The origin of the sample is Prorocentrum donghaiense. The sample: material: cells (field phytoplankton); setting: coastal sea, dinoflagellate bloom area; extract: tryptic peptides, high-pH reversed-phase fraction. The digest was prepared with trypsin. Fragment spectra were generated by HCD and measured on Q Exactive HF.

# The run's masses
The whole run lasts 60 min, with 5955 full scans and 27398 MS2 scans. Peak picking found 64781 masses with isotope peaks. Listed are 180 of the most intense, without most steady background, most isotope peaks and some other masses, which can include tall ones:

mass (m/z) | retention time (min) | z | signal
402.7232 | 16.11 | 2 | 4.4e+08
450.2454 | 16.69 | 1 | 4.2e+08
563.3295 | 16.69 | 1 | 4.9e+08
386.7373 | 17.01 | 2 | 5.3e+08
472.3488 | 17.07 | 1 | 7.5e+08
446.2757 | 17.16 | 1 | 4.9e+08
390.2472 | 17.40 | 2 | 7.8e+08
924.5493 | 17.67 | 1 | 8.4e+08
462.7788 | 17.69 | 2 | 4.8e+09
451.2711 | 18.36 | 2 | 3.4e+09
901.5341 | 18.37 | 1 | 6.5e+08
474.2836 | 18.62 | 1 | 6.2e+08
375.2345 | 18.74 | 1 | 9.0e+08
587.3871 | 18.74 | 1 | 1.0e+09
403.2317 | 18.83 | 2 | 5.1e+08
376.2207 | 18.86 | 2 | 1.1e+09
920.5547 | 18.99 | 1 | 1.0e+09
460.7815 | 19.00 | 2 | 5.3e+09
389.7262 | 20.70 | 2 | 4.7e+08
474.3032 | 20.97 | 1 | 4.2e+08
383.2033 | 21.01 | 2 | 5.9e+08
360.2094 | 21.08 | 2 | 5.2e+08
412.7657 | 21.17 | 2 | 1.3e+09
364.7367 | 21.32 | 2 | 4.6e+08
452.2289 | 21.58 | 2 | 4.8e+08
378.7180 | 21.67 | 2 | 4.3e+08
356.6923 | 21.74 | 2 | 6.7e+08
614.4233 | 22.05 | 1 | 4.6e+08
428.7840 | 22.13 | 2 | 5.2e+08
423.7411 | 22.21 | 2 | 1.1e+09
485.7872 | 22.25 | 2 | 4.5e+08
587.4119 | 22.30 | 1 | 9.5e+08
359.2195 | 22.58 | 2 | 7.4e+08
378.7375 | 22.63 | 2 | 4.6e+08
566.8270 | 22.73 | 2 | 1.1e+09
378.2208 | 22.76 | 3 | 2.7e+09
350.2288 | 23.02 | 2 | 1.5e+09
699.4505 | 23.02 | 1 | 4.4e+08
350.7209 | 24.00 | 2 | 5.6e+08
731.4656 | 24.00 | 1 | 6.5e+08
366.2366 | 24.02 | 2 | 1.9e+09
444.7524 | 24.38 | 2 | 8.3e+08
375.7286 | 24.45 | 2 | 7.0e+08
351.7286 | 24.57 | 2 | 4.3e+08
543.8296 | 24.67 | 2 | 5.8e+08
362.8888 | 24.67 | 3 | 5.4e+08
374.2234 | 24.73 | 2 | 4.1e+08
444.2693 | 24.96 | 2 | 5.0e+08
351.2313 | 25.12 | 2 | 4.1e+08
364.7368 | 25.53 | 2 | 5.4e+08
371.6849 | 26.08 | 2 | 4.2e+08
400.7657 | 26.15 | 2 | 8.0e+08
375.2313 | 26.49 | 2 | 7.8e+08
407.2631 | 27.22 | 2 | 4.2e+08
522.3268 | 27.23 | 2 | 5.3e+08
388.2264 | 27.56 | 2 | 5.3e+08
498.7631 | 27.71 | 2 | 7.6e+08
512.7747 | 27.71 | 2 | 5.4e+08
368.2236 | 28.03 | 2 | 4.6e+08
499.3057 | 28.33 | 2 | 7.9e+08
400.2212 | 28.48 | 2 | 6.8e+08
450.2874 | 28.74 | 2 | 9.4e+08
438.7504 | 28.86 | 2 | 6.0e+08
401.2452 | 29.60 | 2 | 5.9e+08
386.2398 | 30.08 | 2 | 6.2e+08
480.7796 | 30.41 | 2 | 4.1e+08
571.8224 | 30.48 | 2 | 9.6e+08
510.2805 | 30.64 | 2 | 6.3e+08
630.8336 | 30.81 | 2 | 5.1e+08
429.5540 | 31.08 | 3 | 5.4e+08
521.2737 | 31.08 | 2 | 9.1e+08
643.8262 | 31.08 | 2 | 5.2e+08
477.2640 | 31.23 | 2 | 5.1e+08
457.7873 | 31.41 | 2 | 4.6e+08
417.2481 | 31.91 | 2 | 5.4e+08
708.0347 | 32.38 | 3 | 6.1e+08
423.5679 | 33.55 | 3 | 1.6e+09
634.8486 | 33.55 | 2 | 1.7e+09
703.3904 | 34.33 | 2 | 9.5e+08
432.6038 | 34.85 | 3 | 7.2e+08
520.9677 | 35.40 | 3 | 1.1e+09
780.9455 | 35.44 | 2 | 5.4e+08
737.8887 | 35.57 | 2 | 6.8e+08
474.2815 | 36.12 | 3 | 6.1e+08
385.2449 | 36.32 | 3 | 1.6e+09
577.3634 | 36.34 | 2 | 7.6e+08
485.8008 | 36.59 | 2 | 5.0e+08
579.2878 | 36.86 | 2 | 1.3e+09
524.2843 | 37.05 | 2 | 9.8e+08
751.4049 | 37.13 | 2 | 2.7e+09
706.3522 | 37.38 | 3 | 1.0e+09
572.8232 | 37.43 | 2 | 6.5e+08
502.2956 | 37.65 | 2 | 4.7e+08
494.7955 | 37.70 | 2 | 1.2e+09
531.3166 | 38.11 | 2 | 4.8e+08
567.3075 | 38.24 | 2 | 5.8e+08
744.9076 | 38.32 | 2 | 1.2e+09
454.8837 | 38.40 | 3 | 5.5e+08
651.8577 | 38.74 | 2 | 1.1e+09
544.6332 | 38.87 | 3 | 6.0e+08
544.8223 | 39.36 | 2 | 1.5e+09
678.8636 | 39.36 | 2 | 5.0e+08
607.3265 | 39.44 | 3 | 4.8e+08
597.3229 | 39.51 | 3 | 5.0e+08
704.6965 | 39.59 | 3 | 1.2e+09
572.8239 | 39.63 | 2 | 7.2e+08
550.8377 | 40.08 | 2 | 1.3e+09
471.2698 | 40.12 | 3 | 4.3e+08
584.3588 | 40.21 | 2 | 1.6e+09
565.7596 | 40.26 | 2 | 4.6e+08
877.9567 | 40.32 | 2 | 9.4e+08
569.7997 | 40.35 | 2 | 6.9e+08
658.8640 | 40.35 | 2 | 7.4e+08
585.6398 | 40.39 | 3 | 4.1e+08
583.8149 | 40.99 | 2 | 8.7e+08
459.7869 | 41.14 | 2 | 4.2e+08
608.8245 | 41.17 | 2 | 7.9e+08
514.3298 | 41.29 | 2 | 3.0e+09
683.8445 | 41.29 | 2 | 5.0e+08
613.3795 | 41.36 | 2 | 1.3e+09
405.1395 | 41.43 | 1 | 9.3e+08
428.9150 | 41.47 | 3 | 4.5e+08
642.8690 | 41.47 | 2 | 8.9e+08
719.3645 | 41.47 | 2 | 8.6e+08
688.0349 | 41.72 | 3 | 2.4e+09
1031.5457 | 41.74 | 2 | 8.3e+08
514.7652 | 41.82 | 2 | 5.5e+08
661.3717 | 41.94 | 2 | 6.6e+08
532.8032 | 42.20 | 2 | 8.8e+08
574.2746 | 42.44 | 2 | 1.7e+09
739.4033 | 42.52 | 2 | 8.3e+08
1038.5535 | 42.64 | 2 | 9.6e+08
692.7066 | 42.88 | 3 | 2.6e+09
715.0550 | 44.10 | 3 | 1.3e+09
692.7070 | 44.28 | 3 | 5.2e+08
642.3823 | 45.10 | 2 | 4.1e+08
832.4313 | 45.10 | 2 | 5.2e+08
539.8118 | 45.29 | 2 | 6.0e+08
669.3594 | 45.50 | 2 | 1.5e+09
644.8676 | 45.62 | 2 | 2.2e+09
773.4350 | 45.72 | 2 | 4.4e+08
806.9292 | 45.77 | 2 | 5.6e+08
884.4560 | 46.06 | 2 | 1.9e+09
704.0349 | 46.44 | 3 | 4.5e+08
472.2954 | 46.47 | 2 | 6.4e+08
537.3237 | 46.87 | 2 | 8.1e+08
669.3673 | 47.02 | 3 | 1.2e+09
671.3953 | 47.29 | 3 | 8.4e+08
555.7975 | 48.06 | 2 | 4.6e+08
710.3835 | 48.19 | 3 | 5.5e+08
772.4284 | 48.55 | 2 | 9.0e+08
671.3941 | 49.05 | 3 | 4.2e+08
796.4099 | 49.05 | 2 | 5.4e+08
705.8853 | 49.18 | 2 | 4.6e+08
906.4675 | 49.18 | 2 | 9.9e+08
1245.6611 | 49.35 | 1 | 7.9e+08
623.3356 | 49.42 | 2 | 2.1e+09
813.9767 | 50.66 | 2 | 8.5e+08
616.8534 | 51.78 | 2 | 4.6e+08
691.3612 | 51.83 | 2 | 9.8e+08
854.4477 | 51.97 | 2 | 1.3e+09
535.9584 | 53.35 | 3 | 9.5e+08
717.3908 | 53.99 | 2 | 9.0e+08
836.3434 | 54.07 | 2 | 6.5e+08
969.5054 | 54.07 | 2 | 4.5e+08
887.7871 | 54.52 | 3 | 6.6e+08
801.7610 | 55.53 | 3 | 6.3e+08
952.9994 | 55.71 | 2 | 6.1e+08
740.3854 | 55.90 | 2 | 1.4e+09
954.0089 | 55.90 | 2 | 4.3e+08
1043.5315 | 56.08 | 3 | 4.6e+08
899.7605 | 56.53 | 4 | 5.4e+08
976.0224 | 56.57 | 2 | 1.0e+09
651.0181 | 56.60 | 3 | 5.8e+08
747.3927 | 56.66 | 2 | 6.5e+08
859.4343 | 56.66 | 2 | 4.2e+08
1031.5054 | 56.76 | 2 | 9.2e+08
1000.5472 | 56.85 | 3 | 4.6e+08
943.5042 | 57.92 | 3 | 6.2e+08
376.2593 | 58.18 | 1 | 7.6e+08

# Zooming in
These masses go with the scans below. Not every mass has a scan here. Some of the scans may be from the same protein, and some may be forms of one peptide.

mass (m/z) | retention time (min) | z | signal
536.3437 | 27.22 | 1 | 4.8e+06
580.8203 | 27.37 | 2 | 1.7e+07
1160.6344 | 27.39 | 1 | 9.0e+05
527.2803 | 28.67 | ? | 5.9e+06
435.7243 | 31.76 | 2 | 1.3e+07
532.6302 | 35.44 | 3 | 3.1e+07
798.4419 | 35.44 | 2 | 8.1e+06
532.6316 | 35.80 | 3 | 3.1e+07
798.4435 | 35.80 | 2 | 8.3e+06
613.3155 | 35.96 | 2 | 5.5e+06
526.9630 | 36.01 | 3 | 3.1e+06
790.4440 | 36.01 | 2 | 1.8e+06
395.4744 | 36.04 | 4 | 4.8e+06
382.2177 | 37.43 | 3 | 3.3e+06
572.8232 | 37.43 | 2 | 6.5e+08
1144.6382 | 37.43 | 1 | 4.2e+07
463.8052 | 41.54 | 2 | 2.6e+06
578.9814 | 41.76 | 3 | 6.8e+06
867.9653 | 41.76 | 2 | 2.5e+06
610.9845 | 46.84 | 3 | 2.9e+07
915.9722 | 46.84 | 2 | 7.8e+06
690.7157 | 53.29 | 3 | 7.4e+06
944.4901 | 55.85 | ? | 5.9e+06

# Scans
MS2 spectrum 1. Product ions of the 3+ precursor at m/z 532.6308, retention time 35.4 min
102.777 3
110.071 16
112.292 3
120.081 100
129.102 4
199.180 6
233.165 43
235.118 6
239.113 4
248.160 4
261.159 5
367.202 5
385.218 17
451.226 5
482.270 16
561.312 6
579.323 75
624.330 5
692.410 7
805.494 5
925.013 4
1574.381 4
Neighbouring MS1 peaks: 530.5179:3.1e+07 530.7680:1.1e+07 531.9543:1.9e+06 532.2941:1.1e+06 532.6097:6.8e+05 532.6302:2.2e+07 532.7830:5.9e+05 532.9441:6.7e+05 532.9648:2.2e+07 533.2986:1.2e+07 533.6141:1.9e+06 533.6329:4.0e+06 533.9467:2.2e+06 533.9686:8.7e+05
Identified fragments: 248.160 y2 +TK | 385.218 y3 +H | 482.270 y4 +P | 579.323 y5 +P | 692.410 y6 +L | 805.494 y7 +L | 261.159 b2 +FL | 129.102 y1-H2O | 561.312 y5-H2O | 233.165 a2 | 235.118 internal-PH | 239.113 internal-HT | 110.071 imm. H | 120.081 imm. F
Candidate: FLGGSTEVLLPPHTK 99%
From: NAD(P)(+)--arginine ADP-ribosyltransferase (PCOR1329_LOCUS14491, A0ABN9QY30, Prorocentrum cordatum)

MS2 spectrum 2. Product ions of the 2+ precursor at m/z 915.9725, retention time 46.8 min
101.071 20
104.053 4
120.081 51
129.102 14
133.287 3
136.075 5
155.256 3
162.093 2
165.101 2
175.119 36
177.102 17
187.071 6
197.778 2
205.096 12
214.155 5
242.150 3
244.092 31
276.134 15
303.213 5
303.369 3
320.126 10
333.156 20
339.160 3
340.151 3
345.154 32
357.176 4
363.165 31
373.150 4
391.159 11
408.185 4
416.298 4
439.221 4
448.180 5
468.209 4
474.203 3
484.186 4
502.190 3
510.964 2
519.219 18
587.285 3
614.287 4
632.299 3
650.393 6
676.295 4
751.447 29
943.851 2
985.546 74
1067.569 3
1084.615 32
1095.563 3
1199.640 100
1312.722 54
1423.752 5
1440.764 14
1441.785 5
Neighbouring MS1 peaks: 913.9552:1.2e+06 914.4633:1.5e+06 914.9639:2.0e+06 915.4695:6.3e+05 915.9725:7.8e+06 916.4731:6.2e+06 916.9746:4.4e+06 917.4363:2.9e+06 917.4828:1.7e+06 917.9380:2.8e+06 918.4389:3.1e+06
Identified fragments: 175.119 y1 +R | 303.213 y2 +K | 416.298 y3 +L | 650.393 y5 +SF | 751.447 y6 +T | 985.546 y8 +AY | 1084.615 y9 +V | 1199.640 y10 +D | 1312.722 y11 +I | 187.071 b2 +AD | 244.092 b3 +G | 391.159 b4 +F | 519.219 b5 +Q | 632.299 b6 +I | 1423.752 y12-NH3 | 373.150 b4-H2O | 502.190 b5-NH3 | 614.287 b6-H2O | 363.165 a4 | 177.102 internal-GF-CO | 205.096 internal-GF | 214.155 internal-QI-CO | 242.150 internal-QI | 276.134 internal-FQ | 320.126 internal-DGF | 333.156 internal-GFQ | 357.176 internal-QID | 448.180 internal-DGFQ | 101.071 imm. Q | 120.081 imm. F | 136.075 imm. Y
Candidate: ADGFQIDVAYTSFLKR 99%
From: phosphoglycerate mutase (2,3-diphosphoglycerate-dependent) (PCOR1329_LOCUS19983, A0ABN9REB1, Prorocentrum cordatum)

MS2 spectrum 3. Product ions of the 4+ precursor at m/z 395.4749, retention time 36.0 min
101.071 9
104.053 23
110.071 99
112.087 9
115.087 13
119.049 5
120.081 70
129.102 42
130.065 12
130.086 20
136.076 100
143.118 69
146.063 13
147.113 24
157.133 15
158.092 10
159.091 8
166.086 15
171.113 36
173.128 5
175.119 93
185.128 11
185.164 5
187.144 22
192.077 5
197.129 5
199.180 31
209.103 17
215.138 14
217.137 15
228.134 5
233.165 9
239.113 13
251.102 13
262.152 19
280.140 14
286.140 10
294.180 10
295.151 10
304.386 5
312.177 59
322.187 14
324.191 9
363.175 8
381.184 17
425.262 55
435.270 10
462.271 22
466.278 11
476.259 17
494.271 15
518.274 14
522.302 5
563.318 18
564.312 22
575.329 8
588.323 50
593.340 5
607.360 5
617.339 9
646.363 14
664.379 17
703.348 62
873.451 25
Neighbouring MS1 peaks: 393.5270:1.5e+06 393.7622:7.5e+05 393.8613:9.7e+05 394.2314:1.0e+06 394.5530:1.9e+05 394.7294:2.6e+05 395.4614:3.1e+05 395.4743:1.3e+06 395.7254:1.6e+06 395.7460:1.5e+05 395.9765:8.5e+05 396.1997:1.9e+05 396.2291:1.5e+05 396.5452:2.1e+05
Identified fragments: 175.119 y1 +R | 312.177 y2 +H | 425.262 y3 +L | 588.323 y4 +Y | 703.348 y5 +D | 873.451 y7 +GL | 171.113 b2 +VA | 593.340 b6 | 158.092 y1-NH3 | 295.151 y2-NH3 | 575.329 b6-H2O | 143.118 a2 | 187.144 internal-TL-CO | 197.129 internal-TL-H2O | 209.103 internal-AH | 215.138 internal-TL | 239.113 internal-HT | 280.140 internal-AAH | 286.140 internal-GLD | 110.071 imm. H | 112.087 imm. R-NH3 | 136.076 imm. Y
Candidate: VAAHTLIGLDYLHR 99%
From: non-specific serine/threonine protein kinase (PCOR1329_LOCUS3650, A0ABN9PP52, Prorocentrum cordatum)

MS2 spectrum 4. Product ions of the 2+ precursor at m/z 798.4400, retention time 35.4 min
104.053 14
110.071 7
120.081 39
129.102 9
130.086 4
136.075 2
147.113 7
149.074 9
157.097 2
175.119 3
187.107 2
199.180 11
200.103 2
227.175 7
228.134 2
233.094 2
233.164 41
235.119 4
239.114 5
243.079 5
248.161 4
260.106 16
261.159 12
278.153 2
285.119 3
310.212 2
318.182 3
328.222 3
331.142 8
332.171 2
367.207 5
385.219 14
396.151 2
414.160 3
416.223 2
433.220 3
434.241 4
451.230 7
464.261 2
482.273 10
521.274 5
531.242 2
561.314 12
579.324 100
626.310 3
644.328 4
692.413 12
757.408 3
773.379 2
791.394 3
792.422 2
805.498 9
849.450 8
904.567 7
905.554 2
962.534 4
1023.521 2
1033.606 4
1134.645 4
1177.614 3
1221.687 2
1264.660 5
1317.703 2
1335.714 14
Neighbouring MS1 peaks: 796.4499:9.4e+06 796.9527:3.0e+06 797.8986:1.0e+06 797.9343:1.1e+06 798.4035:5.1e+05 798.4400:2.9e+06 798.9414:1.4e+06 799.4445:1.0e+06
The same neutral mass as scan 1, at another charge and at about the same time. Recurring here: scan 1's b2, y2, y3, y4, y5, y6 and y7.
Identified fragments: 147.113 y1 +K | 248.161 y2 +T | 385.219 y3 +H | 482.273 y4 +P | 579.324 y5 +P | 692.413 y6 +L | 805.498 y7 +L | 904.567 y8 +V | 1033.606 y9 +E | 1134.645 y10 +T | 1221.687 y11 +S | 1335.714 y13 +GG | 261.159 b2 +FL | 318.182 b3 +G | 791.394 b8 | 129.102 y1-H2O | 130.086 y1-NH3 | 367.207 y3-H2O | 464.261 y4-H2O | 561.314 y5-H2O | 1317.703 y13-H2O | 773.379 b8-H2O | 233.164 a2 | 199.180 internal-LL-CO | 227.175 internal-LL | 228.134 internal-LGG | 235.119 internal-PH | 239.114 internal-HT | 332.171 internal-PPH | 433.220 internal-PPHT | 110.071 imm. H | 120.081 imm. F
Candidate: FLGGSTEVLLPPHTK 99%
From: NAD(P)(+)--arginine ADP-ribosyltransferase (PCOR1329_LOCUS14491, A0ABN9QY30, Prorocentrum cordatum)

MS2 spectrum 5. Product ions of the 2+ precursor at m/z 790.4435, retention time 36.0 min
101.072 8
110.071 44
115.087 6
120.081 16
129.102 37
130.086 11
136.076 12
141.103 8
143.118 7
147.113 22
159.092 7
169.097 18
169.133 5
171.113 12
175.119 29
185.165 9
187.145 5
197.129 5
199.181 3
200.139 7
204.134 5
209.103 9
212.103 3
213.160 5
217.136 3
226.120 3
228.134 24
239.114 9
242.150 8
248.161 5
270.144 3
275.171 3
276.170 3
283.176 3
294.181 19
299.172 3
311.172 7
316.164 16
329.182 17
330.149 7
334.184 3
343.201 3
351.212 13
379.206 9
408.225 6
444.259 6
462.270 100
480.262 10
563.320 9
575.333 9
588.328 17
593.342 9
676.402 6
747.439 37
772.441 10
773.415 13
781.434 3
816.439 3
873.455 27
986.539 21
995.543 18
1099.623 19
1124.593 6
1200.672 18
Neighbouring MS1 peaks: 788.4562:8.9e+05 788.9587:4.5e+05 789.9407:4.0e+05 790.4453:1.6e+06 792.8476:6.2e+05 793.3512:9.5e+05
Identified fragments: 175.119 y1 +R | 588.328 y4 +YLH | 816.439 y6 +LD | 873.455 y7 +G | 986.539 y8 +I | 1099.623 y9 +L | 1200.672 y10 +T | 171.113 b2 +VA | 242.150 b3 +A | 379.206 b4 +H | 480.262 b5 +T | 593.342 b6 +L | 575.333 b6-H2O | 143.118 a2 | 351.212 a4 | 781.434 precursor-NH3 2+ | 110.071 imm. H | 136.076 imm. Y
Candidate: VAAHTLIGLDYLHR selected as M+1 99%
From: non-specific serine/threonine protein kinase (PCOR1329_LOCUS3650, A0ABN9PP52, Prorocentrum cordatum)

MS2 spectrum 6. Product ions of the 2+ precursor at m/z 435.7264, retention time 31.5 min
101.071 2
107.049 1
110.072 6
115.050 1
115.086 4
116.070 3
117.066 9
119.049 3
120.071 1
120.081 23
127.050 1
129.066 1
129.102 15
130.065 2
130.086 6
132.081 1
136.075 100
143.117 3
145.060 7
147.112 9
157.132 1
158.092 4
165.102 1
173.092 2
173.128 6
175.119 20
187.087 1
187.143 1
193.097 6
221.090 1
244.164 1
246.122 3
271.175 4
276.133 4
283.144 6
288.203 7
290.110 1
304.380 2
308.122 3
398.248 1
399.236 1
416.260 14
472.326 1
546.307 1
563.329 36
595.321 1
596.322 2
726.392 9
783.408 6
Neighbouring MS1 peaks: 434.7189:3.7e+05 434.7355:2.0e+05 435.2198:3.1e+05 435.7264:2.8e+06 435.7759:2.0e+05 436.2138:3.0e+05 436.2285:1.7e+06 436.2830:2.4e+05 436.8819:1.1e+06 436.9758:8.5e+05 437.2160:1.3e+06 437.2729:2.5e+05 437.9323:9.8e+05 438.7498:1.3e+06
Identified fragments: 175.119 y1 +R | 288.203 y2 +L | 416.260 y3 +Q | 563.329 y4 +F | 726.392 y5 +Y | 783.408 y6 +G | 145.060 b2 +SG | 308.122 b3 +Y | 158.092 y1-NH3 | 271.175 y2-NH3 | 398.248 y3-H2O | 399.236 y3-NH3 | 546.307 y4-NH3 | 127.050 b2-H2O | 290.110 b3-H2O | 117.066 a2 | 193.097 internal-GY-CO | 221.090 internal-GY | 276.133 internal-FQ | 101.071 imm. Q | 120.081 imm. F | 136.075 imm. Y
Candidate: SGYFQLR 99%
From: 1,3-beta-glucan synthase (PCOR1329_LOCUS50530, A0ABN9UQA1, Prorocentrum cordatum)

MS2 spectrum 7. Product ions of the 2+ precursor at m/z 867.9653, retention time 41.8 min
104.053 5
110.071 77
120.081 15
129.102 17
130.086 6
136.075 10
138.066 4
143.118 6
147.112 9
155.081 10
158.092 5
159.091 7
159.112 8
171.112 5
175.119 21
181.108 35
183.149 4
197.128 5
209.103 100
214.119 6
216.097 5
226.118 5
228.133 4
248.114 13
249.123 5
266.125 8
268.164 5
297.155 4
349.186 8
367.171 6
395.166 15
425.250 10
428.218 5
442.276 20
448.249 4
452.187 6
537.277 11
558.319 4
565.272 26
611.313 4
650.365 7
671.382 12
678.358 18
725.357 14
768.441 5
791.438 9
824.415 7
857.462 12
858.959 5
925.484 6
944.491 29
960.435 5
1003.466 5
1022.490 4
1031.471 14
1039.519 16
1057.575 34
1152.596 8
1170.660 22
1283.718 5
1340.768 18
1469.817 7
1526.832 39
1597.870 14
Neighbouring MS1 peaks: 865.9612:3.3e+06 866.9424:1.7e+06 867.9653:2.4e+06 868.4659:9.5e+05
Identified fragments: -
Candidate: unidentified

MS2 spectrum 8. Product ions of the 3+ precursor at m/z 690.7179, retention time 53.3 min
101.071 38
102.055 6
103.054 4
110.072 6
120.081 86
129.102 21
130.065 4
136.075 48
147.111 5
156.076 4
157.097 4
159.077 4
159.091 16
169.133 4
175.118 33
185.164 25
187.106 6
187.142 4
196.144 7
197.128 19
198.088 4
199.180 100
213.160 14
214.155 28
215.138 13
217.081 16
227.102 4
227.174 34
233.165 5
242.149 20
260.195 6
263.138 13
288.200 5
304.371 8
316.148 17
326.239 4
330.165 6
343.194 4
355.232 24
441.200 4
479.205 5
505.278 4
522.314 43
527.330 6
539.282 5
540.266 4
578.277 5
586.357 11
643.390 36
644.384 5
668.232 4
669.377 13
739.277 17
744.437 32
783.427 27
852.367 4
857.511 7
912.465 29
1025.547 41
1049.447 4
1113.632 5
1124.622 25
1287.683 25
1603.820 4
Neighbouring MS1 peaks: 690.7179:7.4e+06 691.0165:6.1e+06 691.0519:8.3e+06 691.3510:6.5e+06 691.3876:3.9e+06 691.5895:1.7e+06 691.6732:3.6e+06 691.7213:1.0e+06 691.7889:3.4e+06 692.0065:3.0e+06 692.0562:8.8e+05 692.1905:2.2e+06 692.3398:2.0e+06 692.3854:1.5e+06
Identified fragments: 175.118 y1 +R | 288.200 y2 +L | 522.314 y4 +PH | 669.377 y5 +F | 783.427 y6 +N | 912.465 y7 +E | 1025.547 y8 +L | 1124.622 y9 +V | 1287.683 y10 +Y | 227.174 b2 +II | 355.232 b3 +Q | 199.180 a2 | 185.164 internal-VL-CO | 187.142 internal-IT-CO | 197.128 internal-IT-H2O | 213.160 internal-VL | 214.155 internal-IQ-CO | 215.138 internal-IT | 217.081 internal-TD | 242.149 internal-IQ | 263.138 internal-VY | 316.148 internal-TDV | 330.165 internal-ITD | 343.194 internal-QIT | 101.071 imm. Q | 102.055 imm. E | 110.072 imm. H | 120.081 imm. F | 136.075 imm. Y
Candidate: IIQITDVYVLENFPHLR 99%
From: EF-hand domain-containing protein (PCOR1329_LOCUS59897, A0ABN9VRX5, Prorocentrum cordatum)

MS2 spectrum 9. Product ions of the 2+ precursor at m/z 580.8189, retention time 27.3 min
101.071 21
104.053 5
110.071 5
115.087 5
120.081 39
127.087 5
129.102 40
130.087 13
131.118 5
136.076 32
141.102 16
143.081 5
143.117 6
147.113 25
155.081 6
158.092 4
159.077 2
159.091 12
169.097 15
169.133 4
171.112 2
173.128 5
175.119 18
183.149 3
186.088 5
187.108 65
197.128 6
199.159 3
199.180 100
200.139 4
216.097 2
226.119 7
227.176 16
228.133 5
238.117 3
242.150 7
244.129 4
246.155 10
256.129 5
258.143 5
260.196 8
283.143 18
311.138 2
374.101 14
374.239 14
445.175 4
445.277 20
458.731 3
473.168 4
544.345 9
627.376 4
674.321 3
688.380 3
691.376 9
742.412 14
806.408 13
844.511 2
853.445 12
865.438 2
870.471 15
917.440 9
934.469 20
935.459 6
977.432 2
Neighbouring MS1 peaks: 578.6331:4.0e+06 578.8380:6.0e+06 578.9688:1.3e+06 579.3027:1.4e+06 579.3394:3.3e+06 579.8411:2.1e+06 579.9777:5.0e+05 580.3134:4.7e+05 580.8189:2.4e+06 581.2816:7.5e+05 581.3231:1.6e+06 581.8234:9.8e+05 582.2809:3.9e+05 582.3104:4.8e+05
Identified fragments: 147.113 y1 +K | 260.196 y2 +L | 374.239 y3 +N | 445.277 y4 +A | 544.345 y5 +V | 691.376 y6 +M(ox) | 806.408 y7 +D | 934.469 y8 +Q | 227.176 b2 +LI | 129.102 y1-H2O | 130.087 y1-NH3 | 742.412 y7-CH4SO | 870.471 y8-CH4SO | 917.440 y8-NH3 | 458.731 y8-H2O 2+ | 199.180 a2 | 101.071 imm. Q | 104.053 imm. M
Candidate: LIQDM(ox)VANLK 99%
From: Uncharacterized protein (PCOR1329_LOCUS77233, A0ABN9XJJ5, Prorocentrum cordatum)

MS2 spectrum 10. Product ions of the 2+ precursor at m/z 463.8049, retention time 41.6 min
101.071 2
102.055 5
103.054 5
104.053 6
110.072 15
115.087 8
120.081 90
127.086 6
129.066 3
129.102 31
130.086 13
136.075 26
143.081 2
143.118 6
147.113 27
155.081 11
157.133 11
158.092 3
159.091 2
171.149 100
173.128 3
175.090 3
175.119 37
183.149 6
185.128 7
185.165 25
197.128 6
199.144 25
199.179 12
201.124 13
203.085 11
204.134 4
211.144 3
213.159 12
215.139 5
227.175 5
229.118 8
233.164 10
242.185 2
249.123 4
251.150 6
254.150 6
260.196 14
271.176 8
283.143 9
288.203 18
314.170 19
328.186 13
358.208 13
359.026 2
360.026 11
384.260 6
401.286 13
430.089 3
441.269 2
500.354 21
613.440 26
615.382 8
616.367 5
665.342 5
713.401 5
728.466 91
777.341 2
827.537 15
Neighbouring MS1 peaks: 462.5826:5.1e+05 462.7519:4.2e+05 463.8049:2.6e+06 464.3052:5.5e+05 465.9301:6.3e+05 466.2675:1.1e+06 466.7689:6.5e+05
Identified fragments: 175.119 y1 +R | 288.203 y2 +L | 401.286 y3 +L | 500.354 y4 +V | 613.440 y5 +L | 728.466 y6 +D | 827.537 y7 +V | 199.144 b2 +VV | 314.170 b3 +D | 158.092 y1-NH3 | 271.176 y2-NH3 | 384.260 y3-NH3 | 171.149 a2 | 185.165 internal-LV-CO | 199.179 internal-LL-CO | 201.124 internal-DL-CO | 213.159 internal-LV | 227.175 internal-LL | 229.118 internal-DL | 328.186 internal-VDL | 441.269 internal-DLVL
Candidate: VVDLVLLR 98%
From: Uncharacterized protein (PCOR1329_LOCUS30597, A0ABN9SLD6, Prorocentrum cordatum)

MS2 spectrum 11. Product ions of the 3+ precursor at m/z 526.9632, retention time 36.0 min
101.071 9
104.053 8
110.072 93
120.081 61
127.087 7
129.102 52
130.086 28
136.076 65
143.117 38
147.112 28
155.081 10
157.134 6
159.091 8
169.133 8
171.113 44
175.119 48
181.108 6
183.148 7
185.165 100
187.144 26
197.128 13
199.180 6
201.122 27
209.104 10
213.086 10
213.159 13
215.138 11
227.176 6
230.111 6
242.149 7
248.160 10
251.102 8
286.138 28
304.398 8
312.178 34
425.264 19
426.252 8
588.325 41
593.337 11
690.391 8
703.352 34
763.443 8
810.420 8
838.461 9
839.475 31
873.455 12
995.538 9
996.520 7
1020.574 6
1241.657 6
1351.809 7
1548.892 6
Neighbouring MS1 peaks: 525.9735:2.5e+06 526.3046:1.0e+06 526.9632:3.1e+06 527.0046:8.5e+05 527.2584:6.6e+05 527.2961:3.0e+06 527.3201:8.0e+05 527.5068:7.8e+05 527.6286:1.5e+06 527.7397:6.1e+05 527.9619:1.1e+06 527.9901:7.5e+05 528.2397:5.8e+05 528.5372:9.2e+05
The same neutral mass as scan 3, in a different charge state and at about the same time. The peaks in common include that scan's b2, b6, y1, y2, y3, y4, y5 and y7.
Identified fragments: 175.119 y1 +R | 312.178 y2 +H | 425.264 y3 +L | 588.325 y4 +Y | 703.352 y5 +D | 873.455 y7 +GL | 171.113 b2 +VA | 242.149 b3 +A | 593.337 b6 +HTL | 763.443 b8 +IG | 143.117 a2 | 181.108 internal-AH-CO | 187.144 internal-TL-CO | 197.128 internal-TL-H2O | 199.180 internal-LI-CO | 209.104 internal-AH | 215.138 internal-TL | 227.176 internal-LI | 286.138 internal-GLD | 110.072 imm. H | 136.076 imm. Y
Candidate: VAAHTLIGLDYLHR 99%
From: non-specific serine/threonine protein kinase (PCOR1329_LOCUS3650, A0ABN9PP52, Prorocentrum cordatum)

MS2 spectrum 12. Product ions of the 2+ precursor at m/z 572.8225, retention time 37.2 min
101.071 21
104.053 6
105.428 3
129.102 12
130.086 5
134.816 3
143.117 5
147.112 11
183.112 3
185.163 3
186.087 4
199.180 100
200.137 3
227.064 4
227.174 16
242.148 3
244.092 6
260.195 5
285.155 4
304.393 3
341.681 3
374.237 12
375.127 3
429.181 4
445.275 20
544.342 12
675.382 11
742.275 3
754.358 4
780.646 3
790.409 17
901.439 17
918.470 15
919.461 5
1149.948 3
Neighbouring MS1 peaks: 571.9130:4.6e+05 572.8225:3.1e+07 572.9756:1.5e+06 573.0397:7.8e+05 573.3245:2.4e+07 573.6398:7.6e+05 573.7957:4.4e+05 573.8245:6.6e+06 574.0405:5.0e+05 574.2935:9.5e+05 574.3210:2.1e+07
Relative to scan 9, the neutral mass is about 15.99 Da lighter. Recurring here: that scan's b2, y1, y2, y3, y4 and y5. Shifted by that mass: scan 9's y6 to 675.382, y7 to 790.409, y8 to 918.470.
Identified fragments: 147.112 y1 +K | 260.195 y2 +L | 374.237 y3 +N | 445.275 y4 +A | 544.342 y5 +V | 675.382 y6 +M | 790.409 y7 +D | 918.470 y8 +Q | 227.174 b2 +LI | 129.102 y1-H2O | 130.086 y1-NH3 | 901.439 y8-NH3 | 199.180 a2 | 186.087 internal-AN | 242.148 internal-IQ | 244.092 internal-QD | 285.155 internal-VAN | 101.071 imm. Q | 104.053 imm. M
Candidate: LIQDMVANLK 99%
From: Uncharacterized protein (PCOR1329_LOCUS77233, A0ABN9XJJ5, Prorocentrum cordatum)

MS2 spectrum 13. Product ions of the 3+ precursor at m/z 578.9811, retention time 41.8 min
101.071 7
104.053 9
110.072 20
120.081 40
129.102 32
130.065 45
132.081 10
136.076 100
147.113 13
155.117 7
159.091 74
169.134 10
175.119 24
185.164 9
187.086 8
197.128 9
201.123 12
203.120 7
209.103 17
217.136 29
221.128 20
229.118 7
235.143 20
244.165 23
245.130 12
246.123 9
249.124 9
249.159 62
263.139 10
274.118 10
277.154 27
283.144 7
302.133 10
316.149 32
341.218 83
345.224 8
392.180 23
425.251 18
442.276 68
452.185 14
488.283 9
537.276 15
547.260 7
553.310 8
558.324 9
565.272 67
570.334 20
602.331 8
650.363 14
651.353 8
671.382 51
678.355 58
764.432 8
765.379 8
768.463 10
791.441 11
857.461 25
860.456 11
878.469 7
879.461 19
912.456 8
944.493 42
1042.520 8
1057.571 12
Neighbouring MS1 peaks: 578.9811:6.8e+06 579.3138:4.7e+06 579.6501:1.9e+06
Identified fragments: -
Candidate: no peptide assigned

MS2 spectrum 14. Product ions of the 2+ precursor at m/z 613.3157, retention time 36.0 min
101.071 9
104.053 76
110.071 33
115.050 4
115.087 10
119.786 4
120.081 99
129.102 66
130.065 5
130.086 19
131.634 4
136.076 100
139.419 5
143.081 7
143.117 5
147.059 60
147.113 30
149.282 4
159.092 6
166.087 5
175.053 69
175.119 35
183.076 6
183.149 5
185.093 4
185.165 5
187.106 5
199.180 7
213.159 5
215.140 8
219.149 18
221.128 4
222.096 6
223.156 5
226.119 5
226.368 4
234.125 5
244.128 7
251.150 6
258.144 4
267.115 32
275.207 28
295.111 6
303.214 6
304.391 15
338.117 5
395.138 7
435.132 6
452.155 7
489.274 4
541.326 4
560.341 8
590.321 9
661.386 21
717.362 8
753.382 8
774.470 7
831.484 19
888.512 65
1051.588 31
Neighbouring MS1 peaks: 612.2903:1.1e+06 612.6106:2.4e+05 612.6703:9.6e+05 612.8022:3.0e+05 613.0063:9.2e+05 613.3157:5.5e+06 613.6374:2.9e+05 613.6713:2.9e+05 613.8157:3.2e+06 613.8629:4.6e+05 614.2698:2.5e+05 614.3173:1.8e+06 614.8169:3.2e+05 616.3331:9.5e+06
Identified fragments: 147.113 y1 +K | 275.207 y2 +K | 560.341 y5 +GLD | 661.386 y6 +T | 774.470 y7 +L | 831.484 y8 +G | 888.512 y9 +G | 175.053 b1 +(carb)-M | 338.117 b2 +Y | 395.138 b3 +G | 452.155 b4 +G | 129.102 y1-H2O | 130.086 y1-NH3 | 147.059 a1 | 115.050 internal-GG | 215.140 internal-LT | 244.128 internal-DK | 104.053 imm. M | 136.076 imm. Y
Candidate: (carb)-MYGGLTGLDKK 90%
From: phosphoglycerate mutase (2,3-diphosphoglycerate-dependent) (PCOR1329_LOCUS19983, A0ABN9REB1, Prorocentrum cordatum)

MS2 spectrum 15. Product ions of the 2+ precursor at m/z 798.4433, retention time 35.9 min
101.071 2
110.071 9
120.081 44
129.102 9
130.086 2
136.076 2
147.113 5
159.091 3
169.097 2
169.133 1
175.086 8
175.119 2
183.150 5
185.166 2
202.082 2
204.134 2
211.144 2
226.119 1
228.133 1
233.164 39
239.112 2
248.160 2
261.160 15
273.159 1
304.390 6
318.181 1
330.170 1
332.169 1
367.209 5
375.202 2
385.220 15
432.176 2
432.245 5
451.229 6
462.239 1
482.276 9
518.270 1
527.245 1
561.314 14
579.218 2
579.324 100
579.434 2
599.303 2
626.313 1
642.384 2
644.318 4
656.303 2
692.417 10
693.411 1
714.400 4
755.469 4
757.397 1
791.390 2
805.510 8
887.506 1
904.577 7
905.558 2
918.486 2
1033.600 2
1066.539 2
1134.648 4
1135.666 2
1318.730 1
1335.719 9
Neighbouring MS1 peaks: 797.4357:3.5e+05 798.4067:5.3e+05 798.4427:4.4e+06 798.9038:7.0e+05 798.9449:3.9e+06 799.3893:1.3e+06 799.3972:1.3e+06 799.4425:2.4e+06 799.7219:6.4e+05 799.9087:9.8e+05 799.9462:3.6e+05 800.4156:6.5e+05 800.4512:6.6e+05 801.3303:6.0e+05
Same neutral mass as scan 1, at another charge and at about the same time. Recurring here: scan 1's b2, y2, y3, y4, y5 and y6.
Identified fragments: 147.113 y1 +K | 248.160 y2 +T | 385.220 y3 +H | 482.276 y4 +P | 579.324 y5 +P | 692.417 y6 +L | 1033.600 y9 +EVL | 1134.648 y10 +T | 1335.719 y13 +GGS | 261.160 b2 +FL | 318.181 b3 +G | 375.202 b4 +G | 462.239 b5 +S | 791.390 b8 +TEV | 129.102 y1-H2O | 130.086 y1-NH3 | 367.209 y3-H2O | 561.314 y5-H2O | 233.164 a2 | 183.150 internal-LP-CO | 202.082 internal-GGS | 211.144 internal-LP | 228.133 internal-LGG | 239.112 internal-HT | 332.169 internal-PPH | 110.071 imm. H | 120.081 imm. F
Candidate: FLGGSTEVLLPPHTK 99%
From: NAD(P)(+)--arginine ADP-ribosyltransferase (PCOR1329_LOCUS14491, A0ABN9QY30, Prorocentrum cordatum)

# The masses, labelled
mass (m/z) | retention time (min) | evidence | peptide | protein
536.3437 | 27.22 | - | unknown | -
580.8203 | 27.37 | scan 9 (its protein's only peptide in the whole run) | LIQDM(ox)VANLK | Uncharacterized protein (A0ABN9XJJ5) (rests on one peptide)
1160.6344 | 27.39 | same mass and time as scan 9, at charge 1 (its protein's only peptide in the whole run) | LIQDM(ox)VANLK | Uncharacterized protein (A0ABN9XJJ5) (rests on one peptide)
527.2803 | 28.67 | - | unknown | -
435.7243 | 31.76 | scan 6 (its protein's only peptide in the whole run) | SGYFQLR | 1,3-beta-glucan synthase (A0ABN9UQA1) (rests on one peptide)
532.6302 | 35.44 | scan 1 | FLGGSTEVLLPPHTK | NAD(P)(+)--arginine ADP-ribosyltransferase (A0ABN9QY30)
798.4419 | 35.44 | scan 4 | FLGGSTEVLLPPHTK | NAD(P)(+)--arginine ADP-ribosyltransferase (A0ABN9QY30)
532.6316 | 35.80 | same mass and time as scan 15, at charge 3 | FLGGSTEVLLPPHTK | NAD(P)(+)--arginine ADP-ribosyltransferase (A0ABN9QY30)
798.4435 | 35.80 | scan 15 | FLGGSTEVLLPPHTK | NAD(P)(+)--arginine ADP-ribosyltransferase (A0ABN9QY30)
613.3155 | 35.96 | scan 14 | (carb)-MYGGLTGLDKK | phosphoglycerate mutase (2,3-diphosphoglycerate-dependent) (A0ABN9REB1)
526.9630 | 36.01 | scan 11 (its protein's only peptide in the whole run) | VAAHTLIGLDYLHR | non-specific serine/threonine protein kinase (A0ABN9PP52) (rests on one peptide)
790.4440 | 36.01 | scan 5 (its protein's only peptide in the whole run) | VAAHTLIGLDYLHR selected as M+1 | non-specific serine/threonine protein kinase (A0ABN9PP52) (rests on one peptide)
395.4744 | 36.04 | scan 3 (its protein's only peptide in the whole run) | VAAHTLIGLDYLHR | non-specific serine/threonine protein kinase (A0ABN9PP52) (rests on one peptide)
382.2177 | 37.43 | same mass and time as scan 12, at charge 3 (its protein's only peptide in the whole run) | LIQDMVANLK | Uncharacterized protein (A0ABN9XJJ5) (rests on one peptide)
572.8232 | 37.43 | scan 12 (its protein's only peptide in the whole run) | LIQDMVANLK | Uncharacterized protein (A0ABN9XJJ5) (rests on one peptide)
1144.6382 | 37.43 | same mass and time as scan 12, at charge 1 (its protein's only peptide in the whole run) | LIQDMVANLK | Uncharacterized protein (A0ABN9XJJ5) (rests on one peptide)
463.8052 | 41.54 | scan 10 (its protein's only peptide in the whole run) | VVDLVLLR | Uncharacterized protein (A0ABN9SLD6) (rests on one peptide)
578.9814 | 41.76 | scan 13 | unknown | -
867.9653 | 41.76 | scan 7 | unknown | -
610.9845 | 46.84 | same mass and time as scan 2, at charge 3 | ADGFQIDVAYTSFLKR | phosphoglycerate mutase (2,3-diphosphoglycerate-dependent) (A0ABN9REB1)
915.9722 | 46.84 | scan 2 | ADGFQIDVAYTSFLKR | phosphoglycerate mutase (2,3-diphosphoglycerate-dependent) (A0ABN9REB1)
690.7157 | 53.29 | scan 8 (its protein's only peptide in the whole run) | IIQITDVYVLENFPHLR | EF-hand domain-containing protein (A0ABN9VRX5) (rests on one peptide)
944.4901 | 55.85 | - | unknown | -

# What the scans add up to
- Scans 2 and 14: 2 peptides of phosphoglycerate mutase (2,3-diphosphoglycerate-dependent) (PCOR1329_LOCUS19983, A0ABN9REB1, Prorocentrum cordatum). These scans cover residues 8-23 and 52-62 of its 143 residues.